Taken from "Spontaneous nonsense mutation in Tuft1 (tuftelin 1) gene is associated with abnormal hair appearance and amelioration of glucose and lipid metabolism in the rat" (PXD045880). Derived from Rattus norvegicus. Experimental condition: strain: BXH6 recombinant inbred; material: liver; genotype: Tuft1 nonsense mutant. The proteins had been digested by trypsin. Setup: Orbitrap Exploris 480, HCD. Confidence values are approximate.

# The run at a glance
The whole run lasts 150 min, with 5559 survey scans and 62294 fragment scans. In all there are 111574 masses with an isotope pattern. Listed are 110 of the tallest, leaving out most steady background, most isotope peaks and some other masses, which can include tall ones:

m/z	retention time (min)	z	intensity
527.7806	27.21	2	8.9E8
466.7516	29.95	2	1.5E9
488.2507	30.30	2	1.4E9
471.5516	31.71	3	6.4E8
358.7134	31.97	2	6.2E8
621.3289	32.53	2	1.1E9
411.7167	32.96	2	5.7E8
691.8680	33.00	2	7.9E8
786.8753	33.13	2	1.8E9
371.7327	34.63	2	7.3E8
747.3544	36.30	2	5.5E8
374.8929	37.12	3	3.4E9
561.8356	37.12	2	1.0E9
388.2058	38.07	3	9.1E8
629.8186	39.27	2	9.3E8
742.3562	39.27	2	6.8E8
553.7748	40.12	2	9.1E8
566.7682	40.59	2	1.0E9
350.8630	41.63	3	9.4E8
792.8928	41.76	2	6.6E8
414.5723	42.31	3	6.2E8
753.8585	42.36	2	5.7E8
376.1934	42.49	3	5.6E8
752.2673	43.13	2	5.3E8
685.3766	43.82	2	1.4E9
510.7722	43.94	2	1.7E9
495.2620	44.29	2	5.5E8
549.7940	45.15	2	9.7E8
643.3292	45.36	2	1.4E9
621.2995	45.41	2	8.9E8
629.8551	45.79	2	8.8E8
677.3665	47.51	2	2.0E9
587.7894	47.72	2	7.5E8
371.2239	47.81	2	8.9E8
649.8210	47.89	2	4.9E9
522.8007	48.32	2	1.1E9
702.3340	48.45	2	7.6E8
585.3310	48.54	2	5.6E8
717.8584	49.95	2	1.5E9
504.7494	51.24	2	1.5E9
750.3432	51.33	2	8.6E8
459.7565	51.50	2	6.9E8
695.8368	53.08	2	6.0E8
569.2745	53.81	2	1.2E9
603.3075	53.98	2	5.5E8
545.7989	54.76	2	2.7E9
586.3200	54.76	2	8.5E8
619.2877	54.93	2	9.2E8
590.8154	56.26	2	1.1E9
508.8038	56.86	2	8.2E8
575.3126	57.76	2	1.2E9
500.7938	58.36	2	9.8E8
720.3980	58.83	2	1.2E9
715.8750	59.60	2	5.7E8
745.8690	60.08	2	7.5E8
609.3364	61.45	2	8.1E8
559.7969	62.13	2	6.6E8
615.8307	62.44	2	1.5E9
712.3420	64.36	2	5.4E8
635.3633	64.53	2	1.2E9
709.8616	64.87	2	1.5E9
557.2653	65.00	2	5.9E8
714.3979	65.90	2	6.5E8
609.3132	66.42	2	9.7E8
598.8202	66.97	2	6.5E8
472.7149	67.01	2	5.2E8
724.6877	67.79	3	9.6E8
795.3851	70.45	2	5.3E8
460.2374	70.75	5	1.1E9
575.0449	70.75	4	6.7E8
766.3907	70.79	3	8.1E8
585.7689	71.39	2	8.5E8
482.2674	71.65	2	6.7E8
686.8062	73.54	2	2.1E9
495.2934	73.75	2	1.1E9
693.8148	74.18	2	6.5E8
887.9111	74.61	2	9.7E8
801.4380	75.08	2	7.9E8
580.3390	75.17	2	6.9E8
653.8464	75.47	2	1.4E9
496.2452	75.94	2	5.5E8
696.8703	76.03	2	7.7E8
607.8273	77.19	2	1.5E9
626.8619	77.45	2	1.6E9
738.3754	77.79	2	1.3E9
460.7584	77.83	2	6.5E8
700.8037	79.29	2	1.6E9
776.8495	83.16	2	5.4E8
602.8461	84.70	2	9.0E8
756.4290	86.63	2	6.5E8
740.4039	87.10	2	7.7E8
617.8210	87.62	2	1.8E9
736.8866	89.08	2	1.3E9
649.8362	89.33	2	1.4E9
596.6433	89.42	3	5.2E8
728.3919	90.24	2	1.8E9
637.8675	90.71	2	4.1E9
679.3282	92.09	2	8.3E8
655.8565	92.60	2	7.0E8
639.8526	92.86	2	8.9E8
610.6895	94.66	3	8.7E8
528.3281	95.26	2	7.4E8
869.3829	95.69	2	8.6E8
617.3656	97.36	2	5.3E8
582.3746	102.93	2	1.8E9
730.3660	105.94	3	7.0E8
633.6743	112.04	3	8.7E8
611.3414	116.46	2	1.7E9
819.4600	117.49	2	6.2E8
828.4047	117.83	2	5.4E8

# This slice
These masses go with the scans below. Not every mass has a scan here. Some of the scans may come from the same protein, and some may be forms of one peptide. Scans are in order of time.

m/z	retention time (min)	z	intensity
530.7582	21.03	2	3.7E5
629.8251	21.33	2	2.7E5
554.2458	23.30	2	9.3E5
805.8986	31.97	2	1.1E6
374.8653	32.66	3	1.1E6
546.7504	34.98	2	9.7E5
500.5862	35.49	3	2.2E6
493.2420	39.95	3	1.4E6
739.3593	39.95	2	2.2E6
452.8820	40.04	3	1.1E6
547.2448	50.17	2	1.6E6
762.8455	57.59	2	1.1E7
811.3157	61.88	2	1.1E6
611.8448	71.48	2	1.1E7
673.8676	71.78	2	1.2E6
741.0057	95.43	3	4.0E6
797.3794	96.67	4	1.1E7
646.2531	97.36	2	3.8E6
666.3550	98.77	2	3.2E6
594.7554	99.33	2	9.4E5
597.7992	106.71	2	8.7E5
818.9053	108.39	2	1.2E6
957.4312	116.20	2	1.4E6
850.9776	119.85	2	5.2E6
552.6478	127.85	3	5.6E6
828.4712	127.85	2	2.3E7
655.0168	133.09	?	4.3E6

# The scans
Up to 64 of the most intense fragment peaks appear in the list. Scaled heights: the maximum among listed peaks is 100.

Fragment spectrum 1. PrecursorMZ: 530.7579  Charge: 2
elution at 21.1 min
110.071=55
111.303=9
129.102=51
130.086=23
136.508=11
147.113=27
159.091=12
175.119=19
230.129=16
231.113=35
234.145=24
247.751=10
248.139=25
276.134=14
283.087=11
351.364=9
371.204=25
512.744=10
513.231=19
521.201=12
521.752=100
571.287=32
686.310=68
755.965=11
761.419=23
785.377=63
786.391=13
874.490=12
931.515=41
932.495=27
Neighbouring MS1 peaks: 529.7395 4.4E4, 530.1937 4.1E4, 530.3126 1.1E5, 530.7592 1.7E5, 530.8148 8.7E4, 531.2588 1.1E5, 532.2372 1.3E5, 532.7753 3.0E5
Sequences that fit:
- QFVDAEHSK	confident
Peak annotations:
110.071  imm(H)
129.102  y1-H2O
130.086  y1-NH3
147.113  y1
234.145  y2
248.139  a2
276.134  b2
371.204  y3
521.752  precursor-H2O++
571.287  y5
686.310  y6
785.377  y7

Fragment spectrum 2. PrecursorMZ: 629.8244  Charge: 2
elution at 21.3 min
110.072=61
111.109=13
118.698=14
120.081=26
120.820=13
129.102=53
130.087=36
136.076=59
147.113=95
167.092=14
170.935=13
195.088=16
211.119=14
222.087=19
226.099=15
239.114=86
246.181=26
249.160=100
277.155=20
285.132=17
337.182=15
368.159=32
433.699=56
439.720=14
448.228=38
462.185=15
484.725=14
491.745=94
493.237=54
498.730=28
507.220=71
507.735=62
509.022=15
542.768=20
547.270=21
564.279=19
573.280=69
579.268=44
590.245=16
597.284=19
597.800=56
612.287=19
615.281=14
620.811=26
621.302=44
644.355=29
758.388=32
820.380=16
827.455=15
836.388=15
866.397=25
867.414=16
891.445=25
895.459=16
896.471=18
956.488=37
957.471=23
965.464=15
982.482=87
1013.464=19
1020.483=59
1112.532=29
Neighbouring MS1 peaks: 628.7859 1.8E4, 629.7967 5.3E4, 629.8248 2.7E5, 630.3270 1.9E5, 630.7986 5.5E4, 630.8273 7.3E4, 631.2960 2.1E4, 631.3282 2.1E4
Sequences that fit:
- LYSHNHNFVK	confident
Peak annotations:
110.072  imm(H)
120.081  imm(F)
129.102  y1-H2O
130.087  y1-NH3
136.076  imm(Y)
147.113  y1
246.181  y2
249.160  a2
277.155  b2
368.159  b6-NH3++
433.699  b7++
439.720  y7-NH3++
448.228  y7++
491.745  y8++
564.279  y9-H2O++
573.280  y9++
597.284  b5-H2O
615.281  b5
620.811  precursor-H2O++
621.302  precursor-NH3++
644.355  y5
758.388  y6
866.397  b7
895.459  y7
965.464  y8-NH3
982.482  y8
1013.464  b8
1112.532  b9

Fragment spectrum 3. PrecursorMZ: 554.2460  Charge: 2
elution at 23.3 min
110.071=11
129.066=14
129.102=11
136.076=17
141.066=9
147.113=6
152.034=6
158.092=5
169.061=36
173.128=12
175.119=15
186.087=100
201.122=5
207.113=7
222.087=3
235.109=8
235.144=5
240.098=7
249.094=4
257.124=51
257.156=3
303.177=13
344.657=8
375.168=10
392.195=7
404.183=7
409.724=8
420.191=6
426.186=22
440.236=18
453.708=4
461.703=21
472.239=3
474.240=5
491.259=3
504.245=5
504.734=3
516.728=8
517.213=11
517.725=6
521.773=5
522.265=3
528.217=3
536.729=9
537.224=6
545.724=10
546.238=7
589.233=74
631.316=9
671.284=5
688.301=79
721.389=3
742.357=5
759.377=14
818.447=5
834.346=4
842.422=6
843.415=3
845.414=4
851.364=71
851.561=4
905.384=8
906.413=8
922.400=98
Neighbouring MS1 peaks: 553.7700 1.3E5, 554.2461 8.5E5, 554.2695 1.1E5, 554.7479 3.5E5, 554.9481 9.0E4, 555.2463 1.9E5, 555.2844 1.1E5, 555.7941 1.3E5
Sequences that fit:
- GQAYVC[Methylthio]HQR	confident
Peak annotations:
110.071  imm(H)
136.076  imm(Y)
158.092  a2
169.061  b2-NH3
175.119  y1
186.087  b2
207.113  AY-CO internal
235.109  AY internal
240.098  b3-NH3
257.124  b3
303.177  y2
344.657  y5++
392.195  a4
420.191  b4
426.186  y6++
440.236  y3
461.703  y7++
589.233  y4
688.301  y5
851.364  y6
922.400  y7

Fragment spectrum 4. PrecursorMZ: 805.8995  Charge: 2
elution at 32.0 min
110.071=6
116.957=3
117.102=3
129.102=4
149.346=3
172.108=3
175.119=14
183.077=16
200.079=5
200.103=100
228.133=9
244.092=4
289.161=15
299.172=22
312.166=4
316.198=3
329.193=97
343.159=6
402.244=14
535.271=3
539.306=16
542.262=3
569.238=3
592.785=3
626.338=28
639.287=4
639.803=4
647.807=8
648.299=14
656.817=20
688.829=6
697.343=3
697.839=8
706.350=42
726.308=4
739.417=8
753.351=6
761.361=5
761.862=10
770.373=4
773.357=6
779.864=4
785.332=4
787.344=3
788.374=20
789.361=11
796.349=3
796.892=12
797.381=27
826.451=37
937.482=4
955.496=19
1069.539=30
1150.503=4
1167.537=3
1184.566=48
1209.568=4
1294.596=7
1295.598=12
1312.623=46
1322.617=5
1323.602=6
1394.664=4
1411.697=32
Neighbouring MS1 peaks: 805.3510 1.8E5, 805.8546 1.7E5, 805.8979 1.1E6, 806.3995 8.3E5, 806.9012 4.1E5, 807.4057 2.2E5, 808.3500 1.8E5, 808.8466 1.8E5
Sequences that fit:
- AQVQDNESLSHLNR	confident
Peak annotations:
110.071  imm(H)
172.108  a2
175.119  y1
183.077  b2-NH3
200.103  b2
228.133  QV internal
244.092  QD internal
289.161  y2
299.172  b3
343.159  VQD internal
402.244  y3
535.271  y9++
539.306  y4
542.262  b5
592.785  y10++
626.338  y5
647.807  y11-H2O++
648.299  y11-NH3++
656.817  y11++
697.343  y12-H2O++
697.839  y12-NH3++
706.350  y12++
739.417  y6
761.862  y13-NH3++
770.373  y13++
785.332  b7
796.892  precursor-H2O++
797.381  precursor-NH3++
826.451  y7
937.482  y8-H2O
955.496  y8
1069.539  y9
1167.537  y10-NH3
1184.566  y10
1295.598  y11-NH3
1312.623  y11
1394.664  y12-NH3
1411.697  y12

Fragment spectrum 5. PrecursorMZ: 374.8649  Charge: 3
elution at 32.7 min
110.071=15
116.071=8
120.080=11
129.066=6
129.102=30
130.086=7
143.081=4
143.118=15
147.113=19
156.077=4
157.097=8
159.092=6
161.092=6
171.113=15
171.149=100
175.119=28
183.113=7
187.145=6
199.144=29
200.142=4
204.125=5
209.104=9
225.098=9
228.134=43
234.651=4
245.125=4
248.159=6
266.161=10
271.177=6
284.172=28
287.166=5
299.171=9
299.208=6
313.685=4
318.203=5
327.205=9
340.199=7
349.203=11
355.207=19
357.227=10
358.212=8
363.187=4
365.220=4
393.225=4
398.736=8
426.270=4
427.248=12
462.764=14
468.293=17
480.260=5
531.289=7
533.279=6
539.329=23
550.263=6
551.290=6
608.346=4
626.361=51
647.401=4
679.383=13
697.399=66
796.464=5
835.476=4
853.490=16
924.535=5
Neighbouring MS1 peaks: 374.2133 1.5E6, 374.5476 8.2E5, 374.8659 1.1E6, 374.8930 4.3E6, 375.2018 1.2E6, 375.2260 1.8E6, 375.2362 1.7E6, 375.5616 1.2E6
Sequences that fit:
- SHPLDPIDTK	fairly confident
Peak annotations:
110.071  imm(H)
116.071  y2-NH3++
129.102  y1-H2O
130.086  y1-NH3
147.113  y1
225.098  b2
248.159  y2
287.166  y5++
363.187  y3
550.263  b5
Probably mixed in: VVAGVASALAHK (3+, m/z 374.89): b2 199.144, y2 284.172, b4 327.205, y3 355.207, b5 426.270, y4 468.293, y5 539.329, y6 626.361, y7 697.399, y8 796.464, y9 853.490

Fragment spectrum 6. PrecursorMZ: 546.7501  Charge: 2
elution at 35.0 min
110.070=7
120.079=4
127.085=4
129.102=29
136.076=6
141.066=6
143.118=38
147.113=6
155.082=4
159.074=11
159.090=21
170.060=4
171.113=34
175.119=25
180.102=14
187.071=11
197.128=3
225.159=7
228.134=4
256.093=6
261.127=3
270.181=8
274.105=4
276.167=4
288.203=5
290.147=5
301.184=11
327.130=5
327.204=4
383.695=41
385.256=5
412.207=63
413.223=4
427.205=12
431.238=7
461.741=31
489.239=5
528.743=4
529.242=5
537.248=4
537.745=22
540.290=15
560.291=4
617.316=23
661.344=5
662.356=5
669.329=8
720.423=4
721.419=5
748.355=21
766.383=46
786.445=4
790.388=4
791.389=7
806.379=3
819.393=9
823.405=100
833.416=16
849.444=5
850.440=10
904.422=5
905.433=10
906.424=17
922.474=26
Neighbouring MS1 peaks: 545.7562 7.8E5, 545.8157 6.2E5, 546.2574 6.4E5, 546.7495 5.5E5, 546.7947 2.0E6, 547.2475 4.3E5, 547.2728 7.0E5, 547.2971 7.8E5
Sequences that fit:
- GESAMWQQR	confident
Peak annotations:
159.074  a2
159.090  imm(W)
175.119  y1
187.071  b2
256.093  b3-H2O
274.105  b3
327.130  b4-H2O
413.223  y3-H2O
431.238  y3
537.745  precursor-H2O++
617.316  y4
748.355  y5
819.393  y6
906.424  y7

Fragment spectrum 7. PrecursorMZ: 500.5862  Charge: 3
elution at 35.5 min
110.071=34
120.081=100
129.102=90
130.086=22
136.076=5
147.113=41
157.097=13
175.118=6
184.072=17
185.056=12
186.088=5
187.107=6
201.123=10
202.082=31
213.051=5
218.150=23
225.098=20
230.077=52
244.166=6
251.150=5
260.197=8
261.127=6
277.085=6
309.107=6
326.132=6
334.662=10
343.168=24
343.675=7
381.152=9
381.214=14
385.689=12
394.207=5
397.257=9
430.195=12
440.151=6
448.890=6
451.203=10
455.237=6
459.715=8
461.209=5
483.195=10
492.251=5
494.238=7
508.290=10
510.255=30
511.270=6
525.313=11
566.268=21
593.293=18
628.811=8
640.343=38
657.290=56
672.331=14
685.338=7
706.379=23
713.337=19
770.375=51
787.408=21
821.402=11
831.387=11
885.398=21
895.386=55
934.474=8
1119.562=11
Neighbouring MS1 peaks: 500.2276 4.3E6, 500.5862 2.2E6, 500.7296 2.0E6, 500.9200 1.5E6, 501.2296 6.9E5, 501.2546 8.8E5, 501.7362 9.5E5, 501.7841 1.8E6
Sequences that fit:
- GVSHGQFFDQHLK	confident
Peak annotations:
110.071  imm(H)
120.081  imm(F)
129.102  a2
130.086  y1-NH3
147.113  y1
157.097  b2
186.088  GQ internal
187.107  VS internal
225.098  SH internal
251.150  HL internal
260.197  y2
381.152  DQH internal
385.689  y6-NH3++
394.207  y6++
397.257  y3
494.238  DQHL internal
508.290  y4-NH3
525.313  y4
566.268  b6
628.811  y10++
640.343  y5
672.331  y11++
685.338  a7
713.337  b7
770.375  y6-NH3
787.408  y6
934.474  y7
1119.562  y9

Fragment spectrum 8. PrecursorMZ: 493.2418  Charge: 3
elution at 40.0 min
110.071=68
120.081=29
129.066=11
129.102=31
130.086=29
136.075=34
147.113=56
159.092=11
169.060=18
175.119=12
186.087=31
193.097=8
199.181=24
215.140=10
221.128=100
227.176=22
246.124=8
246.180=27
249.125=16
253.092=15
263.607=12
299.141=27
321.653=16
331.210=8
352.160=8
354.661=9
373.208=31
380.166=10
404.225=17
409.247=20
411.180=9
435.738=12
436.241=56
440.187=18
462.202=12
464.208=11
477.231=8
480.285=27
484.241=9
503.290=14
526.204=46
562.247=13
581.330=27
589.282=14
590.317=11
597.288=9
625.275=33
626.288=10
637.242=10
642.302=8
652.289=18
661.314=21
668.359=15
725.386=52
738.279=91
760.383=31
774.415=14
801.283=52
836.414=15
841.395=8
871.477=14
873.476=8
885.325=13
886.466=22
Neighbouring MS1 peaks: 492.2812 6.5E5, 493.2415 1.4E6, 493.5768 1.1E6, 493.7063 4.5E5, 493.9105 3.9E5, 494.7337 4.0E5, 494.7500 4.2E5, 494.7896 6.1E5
Sequences that fit:
- SWHDVQGSTAYVK	confident
Peak annotations:
110.071  imm(H)
129.102  y1-H2O
130.086  y1-NH3
136.075  imm(Y)
147.113  y1
159.092  imm(W)
246.124  a2
246.180  y2
263.607  b4++
352.160  HDV internal
409.247  y3
411.180  b3
440.187  b8-H2O++
480.285  y4
526.204  b4
581.330  y5
625.275  b5
668.359  y6
725.386  y7
836.414  y8-NH3

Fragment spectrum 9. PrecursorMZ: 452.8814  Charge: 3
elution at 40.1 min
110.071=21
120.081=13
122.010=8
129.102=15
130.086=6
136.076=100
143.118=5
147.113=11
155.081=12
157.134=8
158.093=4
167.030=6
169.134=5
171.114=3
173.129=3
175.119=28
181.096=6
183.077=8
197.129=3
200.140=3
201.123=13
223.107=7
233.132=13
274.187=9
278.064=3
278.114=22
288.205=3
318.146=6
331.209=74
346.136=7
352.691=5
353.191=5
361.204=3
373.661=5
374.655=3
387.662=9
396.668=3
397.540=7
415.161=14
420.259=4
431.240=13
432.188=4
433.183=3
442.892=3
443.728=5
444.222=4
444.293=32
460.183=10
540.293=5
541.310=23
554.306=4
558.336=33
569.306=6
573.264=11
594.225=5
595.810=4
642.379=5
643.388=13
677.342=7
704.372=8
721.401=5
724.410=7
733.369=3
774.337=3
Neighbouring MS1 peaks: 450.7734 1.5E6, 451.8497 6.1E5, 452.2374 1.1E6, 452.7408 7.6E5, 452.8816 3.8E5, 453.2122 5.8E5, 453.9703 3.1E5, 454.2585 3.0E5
Sequences that fit:
- C[Methylthio]QFAHGIHELR	confident
Peak annotations:
110.071  imm(H)
120.081  imm(F)
122.010  a1
158.093  y1-NH3
175.119  y1
278.064  b2
288.205  y2
431.240  y7++
540.293  y9++
554.306  y4
595.810  y10-NH3++
724.410  y6

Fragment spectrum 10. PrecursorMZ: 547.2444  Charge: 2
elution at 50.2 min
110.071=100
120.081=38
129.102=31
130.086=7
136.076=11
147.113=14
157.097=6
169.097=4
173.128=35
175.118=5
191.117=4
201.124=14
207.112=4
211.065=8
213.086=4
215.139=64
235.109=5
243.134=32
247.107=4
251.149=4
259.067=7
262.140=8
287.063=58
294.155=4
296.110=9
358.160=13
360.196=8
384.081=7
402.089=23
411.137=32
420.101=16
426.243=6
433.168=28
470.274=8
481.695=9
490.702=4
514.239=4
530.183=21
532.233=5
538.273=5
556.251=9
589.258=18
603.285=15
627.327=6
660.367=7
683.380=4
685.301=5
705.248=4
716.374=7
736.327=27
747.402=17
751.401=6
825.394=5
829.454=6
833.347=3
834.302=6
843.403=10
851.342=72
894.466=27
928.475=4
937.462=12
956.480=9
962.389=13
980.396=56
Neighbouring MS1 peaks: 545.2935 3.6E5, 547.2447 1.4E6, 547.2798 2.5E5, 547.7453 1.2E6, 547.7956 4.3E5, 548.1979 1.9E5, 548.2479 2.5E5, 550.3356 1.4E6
Sequences that fit:
- IEDFGVHC[Methylthio]K	confident
Peak annotations:
110.071  imm(H)
120.081  imm(F)
129.102  y1-H2O
130.086  y1-NH3
147.113  y1
157.097  GV internal
215.139  a2
243.134  b2
259.067  HC[Methylthio]-CO internal
287.063  HC[Methylthio] internal
294.155  GVH internal
296.110  y2
358.160  b3
433.168  y3
481.695  y8-H2O++
490.702  y8++
532.233  y4
589.258  y5
736.327  y6
833.347  y7-H2O
962.389  y8-H2O
980.396  y8

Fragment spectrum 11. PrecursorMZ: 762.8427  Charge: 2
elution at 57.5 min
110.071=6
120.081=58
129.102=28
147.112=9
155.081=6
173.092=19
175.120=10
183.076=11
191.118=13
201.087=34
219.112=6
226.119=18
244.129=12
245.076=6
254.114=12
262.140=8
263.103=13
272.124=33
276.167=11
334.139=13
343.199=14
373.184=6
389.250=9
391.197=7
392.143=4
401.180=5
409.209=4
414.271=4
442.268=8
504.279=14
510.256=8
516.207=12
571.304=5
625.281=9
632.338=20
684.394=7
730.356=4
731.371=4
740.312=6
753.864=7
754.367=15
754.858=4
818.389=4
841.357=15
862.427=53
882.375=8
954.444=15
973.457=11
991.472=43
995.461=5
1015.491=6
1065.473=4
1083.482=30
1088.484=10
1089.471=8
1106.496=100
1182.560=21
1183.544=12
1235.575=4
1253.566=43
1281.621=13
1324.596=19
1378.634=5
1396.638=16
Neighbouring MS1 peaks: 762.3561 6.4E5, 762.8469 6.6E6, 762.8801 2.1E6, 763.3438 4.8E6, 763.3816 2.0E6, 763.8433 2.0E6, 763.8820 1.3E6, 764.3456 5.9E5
Sequences that fit:
- EAAFDETEQDLTR	confident
Peak annotations:
120.081  imm(F)
173.092  a2
175.120  y1
183.076  b2-H2O
191.118  AF-CO internal
201.087  b2
219.112  AF internal
244.129  a3
245.076  DE internal
254.114  b3-H2O
263.103  FD internal
272.124  b3
276.167  y2
334.139  AFD internal
389.250  y3
392.143  FDE internal
401.180  b4-H2O
504.279  y4
516.207  b5-H2O
632.338  y5
862.427  y7
973.457  y8-H2O
991.472  y8
1088.484  y9-H2O
1089.471  y9-NH3
1106.496  y9
1253.566  y10
1324.596  y11
Probably mixed in: KDVVELTDDTFDK (2+, m/z 762.88): y1 147.112, y2 262.140, b3 343.199, y3 409.209, b4 442.268, y4 510.256, y5 625.281, b6 684.394, y6 740.312, y7 841.357, y8 954.444, b9 1015.491, y9 1083.482, y10 1182.560, y11 1281.621, b12 1378.634

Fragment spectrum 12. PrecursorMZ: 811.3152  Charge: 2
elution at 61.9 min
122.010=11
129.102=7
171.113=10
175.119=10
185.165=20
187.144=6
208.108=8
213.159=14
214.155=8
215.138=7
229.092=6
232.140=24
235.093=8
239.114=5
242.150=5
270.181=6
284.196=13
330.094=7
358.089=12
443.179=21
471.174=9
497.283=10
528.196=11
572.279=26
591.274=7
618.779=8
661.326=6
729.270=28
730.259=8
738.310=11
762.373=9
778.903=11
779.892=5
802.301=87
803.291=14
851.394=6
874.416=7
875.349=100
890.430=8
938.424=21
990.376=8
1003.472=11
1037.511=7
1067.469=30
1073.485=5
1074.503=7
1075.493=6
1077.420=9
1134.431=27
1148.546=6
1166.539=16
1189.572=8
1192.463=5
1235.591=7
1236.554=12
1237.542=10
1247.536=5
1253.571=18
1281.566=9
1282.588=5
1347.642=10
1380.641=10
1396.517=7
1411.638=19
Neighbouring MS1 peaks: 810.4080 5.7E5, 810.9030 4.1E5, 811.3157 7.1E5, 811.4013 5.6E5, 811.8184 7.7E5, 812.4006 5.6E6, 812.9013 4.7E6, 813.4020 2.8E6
Sequences that fit:
- QPC[Methylthio]LGSDPGC[Methylthio]PQDGR	confident
Peak annotations:
171.113  LG internal
175.119  y1
208.108  b2-H2O
232.140  y2
358.089  b3-NH3
471.174  b4-NH3
528.196  b5-NH3
572.279  y5
729.270  b7-H2O
730.259  b7-NH3
875.349  y8
990.376  y9
1134.431  y11
1396.517  y13

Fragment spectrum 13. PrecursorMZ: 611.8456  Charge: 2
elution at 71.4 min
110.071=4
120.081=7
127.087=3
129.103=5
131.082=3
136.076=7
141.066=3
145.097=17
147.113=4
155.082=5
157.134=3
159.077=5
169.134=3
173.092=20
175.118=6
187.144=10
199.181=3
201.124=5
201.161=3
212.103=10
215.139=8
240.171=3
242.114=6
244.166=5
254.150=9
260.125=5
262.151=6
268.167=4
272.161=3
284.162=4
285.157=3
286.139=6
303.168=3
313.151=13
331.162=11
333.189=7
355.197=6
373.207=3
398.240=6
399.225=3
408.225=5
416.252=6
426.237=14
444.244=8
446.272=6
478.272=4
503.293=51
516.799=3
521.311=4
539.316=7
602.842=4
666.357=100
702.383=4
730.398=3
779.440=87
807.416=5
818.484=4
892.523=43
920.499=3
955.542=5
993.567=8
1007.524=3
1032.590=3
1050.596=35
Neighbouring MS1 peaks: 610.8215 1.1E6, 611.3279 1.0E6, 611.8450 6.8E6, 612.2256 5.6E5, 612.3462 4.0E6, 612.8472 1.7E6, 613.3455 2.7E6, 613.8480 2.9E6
Sequences that fit:
- ATGTLLYGLASR	confident
Peak annotations:
131.082  TG-CO internal
136.076  imm(Y)
141.066  TG-H2O internal
145.097  a2
155.082  b2-H2O
159.077  TG internal
173.092  b2
175.118  y1
187.144  TL-CO internal
212.103  b3-H2O
215.139  TL internal
242.114  TGT-H2O internal
254.150  GTL-H2O internal
260.125  TGT internal
262.151  y2
272.161  GTL internal
303.168  a4
313.151  b4-H2O
331.162  b4
333.189  y3
373.207  TGTL internal
416.252  a5
426.237  b5-H2O
444.244  b5
446.272  y4
503.293  y5
516.799  y10-H2O++
539.316  b6-H2O
602.842  precursor-H2O++
666.357  y6
702.383  b7-H2O
779.440  y7
892.523  y8
993.567  y9
1032.590  y10-H2O
1050.596  y10

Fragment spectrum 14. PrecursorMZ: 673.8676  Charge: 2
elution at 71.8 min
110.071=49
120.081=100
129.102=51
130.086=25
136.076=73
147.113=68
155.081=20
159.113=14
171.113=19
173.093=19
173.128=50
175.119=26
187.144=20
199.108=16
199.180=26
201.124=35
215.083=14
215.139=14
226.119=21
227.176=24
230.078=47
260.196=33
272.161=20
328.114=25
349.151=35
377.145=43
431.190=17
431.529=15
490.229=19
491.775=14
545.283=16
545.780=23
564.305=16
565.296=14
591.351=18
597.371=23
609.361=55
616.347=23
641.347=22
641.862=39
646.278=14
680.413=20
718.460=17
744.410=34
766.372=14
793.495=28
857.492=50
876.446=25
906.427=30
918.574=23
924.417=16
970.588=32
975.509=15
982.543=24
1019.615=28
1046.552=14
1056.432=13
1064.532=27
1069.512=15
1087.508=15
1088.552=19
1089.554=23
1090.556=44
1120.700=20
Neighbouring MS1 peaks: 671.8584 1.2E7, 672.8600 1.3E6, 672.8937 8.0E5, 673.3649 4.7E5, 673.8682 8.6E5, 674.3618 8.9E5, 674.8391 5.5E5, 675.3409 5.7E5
Sequences that fit:
- DGGFLLM[Oxidation]HTVLK	fairly confident
Peak annotations:
110.071  imm(H)
120.081  imm(F)
129.102  y1-H2O
130.086  y1-NH3
147.113  y1
230.078  b3
260.196  y2
349.151  a4
377.145  b4
490.229  b5
597.371  y5
616.347  y11++
641.862  precursor-CH4SO++
680.413  y6-CH4SO
744.410  y6
793.495  y7-CH4SO
857.492  y7
1069.512  b10-H2O

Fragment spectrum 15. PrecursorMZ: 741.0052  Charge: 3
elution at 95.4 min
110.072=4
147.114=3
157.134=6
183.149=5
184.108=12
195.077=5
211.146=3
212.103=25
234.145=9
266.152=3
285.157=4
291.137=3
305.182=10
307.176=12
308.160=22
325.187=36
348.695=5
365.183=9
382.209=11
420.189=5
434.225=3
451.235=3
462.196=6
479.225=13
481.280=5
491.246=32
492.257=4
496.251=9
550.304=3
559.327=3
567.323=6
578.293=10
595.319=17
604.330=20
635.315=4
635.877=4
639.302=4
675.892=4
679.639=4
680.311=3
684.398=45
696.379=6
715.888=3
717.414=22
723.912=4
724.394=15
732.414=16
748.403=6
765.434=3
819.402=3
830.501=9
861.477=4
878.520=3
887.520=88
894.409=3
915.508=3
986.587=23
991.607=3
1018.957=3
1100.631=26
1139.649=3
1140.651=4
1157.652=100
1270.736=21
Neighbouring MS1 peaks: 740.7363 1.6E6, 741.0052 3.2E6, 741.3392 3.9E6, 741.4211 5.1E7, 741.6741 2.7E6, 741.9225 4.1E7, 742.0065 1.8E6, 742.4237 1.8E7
Sequences that fit:
- AISYC[Methylthio]HETMTGWVHDVLGR	tentative
Peak annotations:
110.072  imm(H)
157.134  a2
348.695  y6++
559.327  y5
679.639  y17+++
696.379  y6
819.402  y14++
1018.957  y17++
Probably mixed in: NPLGNVGLLIGEASK (2+, m/z 741.42): y1 147.114, b2 212.103, y2 234.145, y3 305.182, b3 325.187, b4 382.209, y4 434.225, y5 491.246, b5 496.251, y7 717.414, b8 765.434, y8 830.501, b9 878.520, b10 991.607

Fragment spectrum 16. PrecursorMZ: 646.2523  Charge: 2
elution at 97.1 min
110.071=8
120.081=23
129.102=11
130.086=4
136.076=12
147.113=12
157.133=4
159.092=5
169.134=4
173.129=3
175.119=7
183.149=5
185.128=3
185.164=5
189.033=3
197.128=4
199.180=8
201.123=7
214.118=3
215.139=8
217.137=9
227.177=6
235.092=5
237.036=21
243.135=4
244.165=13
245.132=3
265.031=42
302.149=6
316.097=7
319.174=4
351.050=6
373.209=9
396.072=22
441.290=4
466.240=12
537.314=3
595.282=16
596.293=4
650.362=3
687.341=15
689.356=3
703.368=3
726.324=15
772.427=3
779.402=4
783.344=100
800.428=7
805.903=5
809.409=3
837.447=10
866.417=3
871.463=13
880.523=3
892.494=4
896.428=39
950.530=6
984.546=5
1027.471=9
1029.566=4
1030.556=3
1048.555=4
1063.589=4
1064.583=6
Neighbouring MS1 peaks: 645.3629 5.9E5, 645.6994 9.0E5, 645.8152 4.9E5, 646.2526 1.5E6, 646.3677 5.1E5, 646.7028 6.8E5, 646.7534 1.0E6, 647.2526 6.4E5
Sequences that fit:
- DC[Methylthio]MLGMEFSGR	confident
Peak annotations:
120.081  imm(F)
175.119  y1
217.137  ML-CO internal
237.036  a2
245.132  ML internal
265.031  b2
302.149  y3-NH3
319.174  y3
396.072  b3
466.240  y4
595.282  y5
726.324  y6
783.344  y7
896.428  y8
1027.471  y9

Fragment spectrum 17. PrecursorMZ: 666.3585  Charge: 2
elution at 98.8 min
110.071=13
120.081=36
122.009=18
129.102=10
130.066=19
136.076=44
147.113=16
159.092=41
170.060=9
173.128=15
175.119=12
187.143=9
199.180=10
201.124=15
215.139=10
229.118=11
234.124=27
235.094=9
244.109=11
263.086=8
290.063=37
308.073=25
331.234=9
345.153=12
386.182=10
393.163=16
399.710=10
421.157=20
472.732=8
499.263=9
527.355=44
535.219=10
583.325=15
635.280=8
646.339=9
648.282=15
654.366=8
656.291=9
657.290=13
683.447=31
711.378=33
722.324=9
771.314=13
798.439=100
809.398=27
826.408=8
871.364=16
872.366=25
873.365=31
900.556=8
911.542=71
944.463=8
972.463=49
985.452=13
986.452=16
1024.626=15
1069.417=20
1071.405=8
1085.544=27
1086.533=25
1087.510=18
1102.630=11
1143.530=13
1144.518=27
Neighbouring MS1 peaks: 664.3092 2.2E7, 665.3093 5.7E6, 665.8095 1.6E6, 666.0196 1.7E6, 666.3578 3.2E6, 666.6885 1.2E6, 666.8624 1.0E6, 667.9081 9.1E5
Sequences that fit:
- ASC[Methylthio]LLDGVPVALK	confident
Peak annotations:
129.102  y1-H2O
147.113  y1
290.063  b3-H2O
308.073  b3
331.234  y3
393.163  a4
421.157  b4
527.355  y5
683.447  y7

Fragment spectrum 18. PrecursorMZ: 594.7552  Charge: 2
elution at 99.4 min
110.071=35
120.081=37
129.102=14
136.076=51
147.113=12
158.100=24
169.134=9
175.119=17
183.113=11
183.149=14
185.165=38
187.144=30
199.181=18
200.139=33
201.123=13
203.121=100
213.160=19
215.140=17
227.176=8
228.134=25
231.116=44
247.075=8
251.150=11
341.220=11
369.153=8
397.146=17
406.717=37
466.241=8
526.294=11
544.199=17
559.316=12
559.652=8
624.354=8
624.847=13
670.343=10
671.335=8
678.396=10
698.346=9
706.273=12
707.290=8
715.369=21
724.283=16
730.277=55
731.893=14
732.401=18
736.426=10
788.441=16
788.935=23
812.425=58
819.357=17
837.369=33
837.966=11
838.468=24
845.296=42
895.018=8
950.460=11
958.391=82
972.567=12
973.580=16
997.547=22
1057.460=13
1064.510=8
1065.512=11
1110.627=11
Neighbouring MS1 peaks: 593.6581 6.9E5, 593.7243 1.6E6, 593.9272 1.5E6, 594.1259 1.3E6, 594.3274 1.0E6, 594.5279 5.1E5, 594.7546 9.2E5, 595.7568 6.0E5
Sequences that fit:
- MVLDWC[Methylthio]YGR	confident
Peak annotations:
136.076  imm(Y)
175.119  y1
203.121  a2
231.116  b2
544.199  y4
730.277  y5
958.391  y7
1057.460  y8

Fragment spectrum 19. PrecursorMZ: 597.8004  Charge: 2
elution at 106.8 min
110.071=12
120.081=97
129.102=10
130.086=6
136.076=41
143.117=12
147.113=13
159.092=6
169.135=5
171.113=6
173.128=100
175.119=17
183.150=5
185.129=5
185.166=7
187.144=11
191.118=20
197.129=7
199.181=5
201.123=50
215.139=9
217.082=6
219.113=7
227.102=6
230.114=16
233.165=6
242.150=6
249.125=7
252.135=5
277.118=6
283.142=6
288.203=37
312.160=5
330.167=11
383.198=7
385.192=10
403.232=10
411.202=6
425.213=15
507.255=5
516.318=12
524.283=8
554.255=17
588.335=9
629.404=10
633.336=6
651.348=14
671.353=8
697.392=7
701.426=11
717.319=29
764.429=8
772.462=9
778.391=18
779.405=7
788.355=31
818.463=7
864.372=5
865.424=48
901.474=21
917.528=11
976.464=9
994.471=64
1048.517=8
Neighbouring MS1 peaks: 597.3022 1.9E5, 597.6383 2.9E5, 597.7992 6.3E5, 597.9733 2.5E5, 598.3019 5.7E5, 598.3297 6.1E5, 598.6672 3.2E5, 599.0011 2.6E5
Sequences that fit:
- SLESC[Methylthio]LLDLR	confident
Peak annotations:
173.128  a2
175.119  y1
201.123  b2
288.203  y2
312.160  b3-H2O
330.167  b3
403.232  y3
516.318  y4
629.404  y5
778.391  y6
865.424  y7
976.464  y8-H2O
994.471  y8
Probably mixed in: AFPANGALFLAYEYSR (3+, m/z 597.30): b2 219.113, y3 425.213, y4 554.255, y5 717.319, y6 788.355, y8 1048.517

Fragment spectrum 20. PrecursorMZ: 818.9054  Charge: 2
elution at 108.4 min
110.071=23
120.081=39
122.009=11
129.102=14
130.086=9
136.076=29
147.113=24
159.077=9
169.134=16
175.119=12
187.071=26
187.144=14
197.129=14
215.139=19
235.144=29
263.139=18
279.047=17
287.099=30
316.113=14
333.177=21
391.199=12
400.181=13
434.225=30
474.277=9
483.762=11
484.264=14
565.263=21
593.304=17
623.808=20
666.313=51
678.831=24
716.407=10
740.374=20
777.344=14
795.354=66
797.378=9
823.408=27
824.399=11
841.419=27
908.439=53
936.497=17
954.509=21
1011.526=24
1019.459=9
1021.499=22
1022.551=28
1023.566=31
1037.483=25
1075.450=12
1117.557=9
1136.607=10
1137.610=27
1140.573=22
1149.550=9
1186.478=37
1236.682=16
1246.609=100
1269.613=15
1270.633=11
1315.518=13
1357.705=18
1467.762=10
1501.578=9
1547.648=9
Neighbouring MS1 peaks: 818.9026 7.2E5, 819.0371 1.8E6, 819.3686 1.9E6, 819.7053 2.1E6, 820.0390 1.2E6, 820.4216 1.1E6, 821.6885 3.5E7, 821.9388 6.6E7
Sequences that fit:
- YVQPQGC[Methylthio]VLEWIR	confident
Peak annotations:
136.076  imm(Y)
175.119  y1
235.144  a2
263.139  b2
391.199  b3
474.277  y3
623.808  y10++
678.831  y11-H2O++
716.407  y5
1021.499  y8
1149.550  y9
1246.609  y10

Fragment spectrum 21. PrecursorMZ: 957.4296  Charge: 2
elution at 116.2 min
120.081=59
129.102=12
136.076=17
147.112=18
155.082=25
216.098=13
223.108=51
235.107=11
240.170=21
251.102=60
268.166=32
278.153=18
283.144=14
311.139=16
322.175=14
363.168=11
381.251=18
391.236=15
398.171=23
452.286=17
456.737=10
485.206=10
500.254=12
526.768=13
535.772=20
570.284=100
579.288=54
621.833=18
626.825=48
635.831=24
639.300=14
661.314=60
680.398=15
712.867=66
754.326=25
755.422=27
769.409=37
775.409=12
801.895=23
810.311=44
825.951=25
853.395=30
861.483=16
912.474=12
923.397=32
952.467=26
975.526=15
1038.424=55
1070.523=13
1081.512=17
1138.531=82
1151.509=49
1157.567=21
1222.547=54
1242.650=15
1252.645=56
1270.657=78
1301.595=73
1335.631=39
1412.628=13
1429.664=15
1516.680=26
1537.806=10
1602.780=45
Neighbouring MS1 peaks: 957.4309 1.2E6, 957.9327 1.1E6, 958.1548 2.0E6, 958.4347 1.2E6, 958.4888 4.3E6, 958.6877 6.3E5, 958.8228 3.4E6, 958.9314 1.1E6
Sequences that fit:
- SYFSQYGEVVDC[Methylthio]VIMK	confident
Peak annotations:
120.081  imm(F)
129.102  y1-H2O
136.076  imm(Y)
147.112  y1
223.108  a2
251.102  b2
278.153  y2
363.168  FSQ internal
391.236  y3
398.171  b3
485.206  b4
639.300  y5
754.326  y6
853.395  y7
952.467  y8
1081.512  y9
1138.531  y10
1301.595  y11
1412.628  y12-NH3
1429.664  y12
1516.680  y13

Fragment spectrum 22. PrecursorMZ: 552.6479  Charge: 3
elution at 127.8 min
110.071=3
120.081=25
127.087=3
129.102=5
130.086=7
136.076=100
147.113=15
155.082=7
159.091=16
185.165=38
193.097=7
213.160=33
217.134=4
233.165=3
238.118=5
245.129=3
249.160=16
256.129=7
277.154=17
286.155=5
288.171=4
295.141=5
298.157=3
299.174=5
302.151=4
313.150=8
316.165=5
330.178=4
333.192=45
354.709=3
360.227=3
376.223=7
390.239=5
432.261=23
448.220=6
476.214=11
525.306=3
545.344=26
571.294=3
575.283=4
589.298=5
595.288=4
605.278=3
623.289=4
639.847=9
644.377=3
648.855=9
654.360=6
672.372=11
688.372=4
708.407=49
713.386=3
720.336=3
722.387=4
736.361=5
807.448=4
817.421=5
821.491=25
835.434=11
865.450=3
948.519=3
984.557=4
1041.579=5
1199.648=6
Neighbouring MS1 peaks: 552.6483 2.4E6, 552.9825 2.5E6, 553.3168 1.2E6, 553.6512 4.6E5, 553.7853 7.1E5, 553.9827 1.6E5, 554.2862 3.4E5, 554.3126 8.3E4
Sequences that fit:
- VLFPGTGYLYLVWK	confident
Peak annotations:
120.081  imm(F)
127.087  PG-CO internal
129.102  y1-H2O
130.086  y1-NH3
136.076  imm(Y)
147.113  y1
155.082  PG internal
159.091  imm(W)
185.165  a2
213.160  b2
217.134  FP-CO internal
238.118  PGT-H2O internal
245.129  FP internal
249.160  YL-CO internal
256.129  PGT internal
277.154  YL internal
286.155  VW internal
302.151  FPG internal
313.150  PGTG internal
316.165  y2-NH3
333.192  y2
354.709  y5++
360.227  b3
376.223  YLV internal
390.239  LYL internal
432.261  y3
476.214  PGTGY internal
545.344  y4
589.298  PGTGYL internal
639.847  y11-H2O++
644.377  a7
648.855  y11++
654.360  b7-H2O
672.372  b7
708.407  y5
713.386  y12-H2O++
722.387  y12++
817.421  b8-H2O
821.491  y6
835.434  b8
948.519  b9
984.557  y7
1041.579  y8
1199.648  y10

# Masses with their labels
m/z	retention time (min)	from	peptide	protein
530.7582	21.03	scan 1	QFVDAEHSK	Fasn
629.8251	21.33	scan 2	LYSHNHNFVK	Ctsc
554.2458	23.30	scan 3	GQAYVC[Methylthio]HQR	Qars1
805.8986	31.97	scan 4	AQVQDNESLSHLNR	Golga2
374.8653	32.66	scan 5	SHPLDPIDTK	Qars1
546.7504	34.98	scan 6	GESAMWQQR	Golga2
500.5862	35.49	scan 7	GVSHGQFFDQHLK	Mgat1
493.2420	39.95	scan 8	SWHDVQGSTAYVK	Tpd52l2
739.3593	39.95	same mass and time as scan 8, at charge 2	SWHDVQGSTAYVK	Tpd52l2
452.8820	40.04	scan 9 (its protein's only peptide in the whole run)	C[Methylthio]QFAHGIHELR	Zfp36l1 (rests on one peptide)
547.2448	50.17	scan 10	IEDFGVHC[Methylthio]K	Cops5
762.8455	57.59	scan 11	EAAFDETEQDLTR	Rig1
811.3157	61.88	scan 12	QPC[Methylthio]LGSDPGC[Methylthio]PQDGR	Btd
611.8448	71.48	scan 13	ATGTLLYGLASR	Qars1
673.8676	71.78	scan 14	DGGFLLM[Oxidation]HTVLK	Fasn
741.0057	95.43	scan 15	AISYC[Methylthio]HETMTGWVHDVLGR (uncertain)	Ctsc, if the peptide is right
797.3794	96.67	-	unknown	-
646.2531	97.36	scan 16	DC[Methylthio]MLGMEFSGR	Fasn
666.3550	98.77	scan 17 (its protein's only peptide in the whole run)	ASC[Methylthio]LLDGVPVALK	Nek7 (rests on one peptide)
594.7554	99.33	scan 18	MVLDWC[Methylthio]YGR	Nlrx1
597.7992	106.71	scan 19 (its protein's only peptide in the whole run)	SLESC[Methylthio]LLDLR	Fam83h (rests on one peptide)
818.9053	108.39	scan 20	YVQPQGC[Methylthio]VLEWIR	Plbd2
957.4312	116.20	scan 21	SYFSQYGEVVDC[Methylthio]VIMK	Dazap1
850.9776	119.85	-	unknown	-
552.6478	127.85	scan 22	VLFPGTGYLYLVWK	Fasn
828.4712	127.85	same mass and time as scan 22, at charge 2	VLFPGTGYLYLVWK	Fasn
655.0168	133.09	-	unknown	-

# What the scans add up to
- Scans 1, 14, 16 and 22: 4 peptides of Fatty acid synthase (Fasn, P12785). These scans cover residues 884-897, 1333-1344, 1590-1600 and 2368-2376 of its 2505 residues.
- Scans 3, 5 and 13: 3 peptides of Glutamine--tRNA ligase (Qars1, Q66H61). These scans cover residues 51-62, 96-105 and 353-361 of its 775 residues.
- Scans 4 and 6: 2 peptides of Golgin subfamily A member 2 (Golga2, Q62839). These scans cover residues 402-410 and 485-498 of its 998 residues.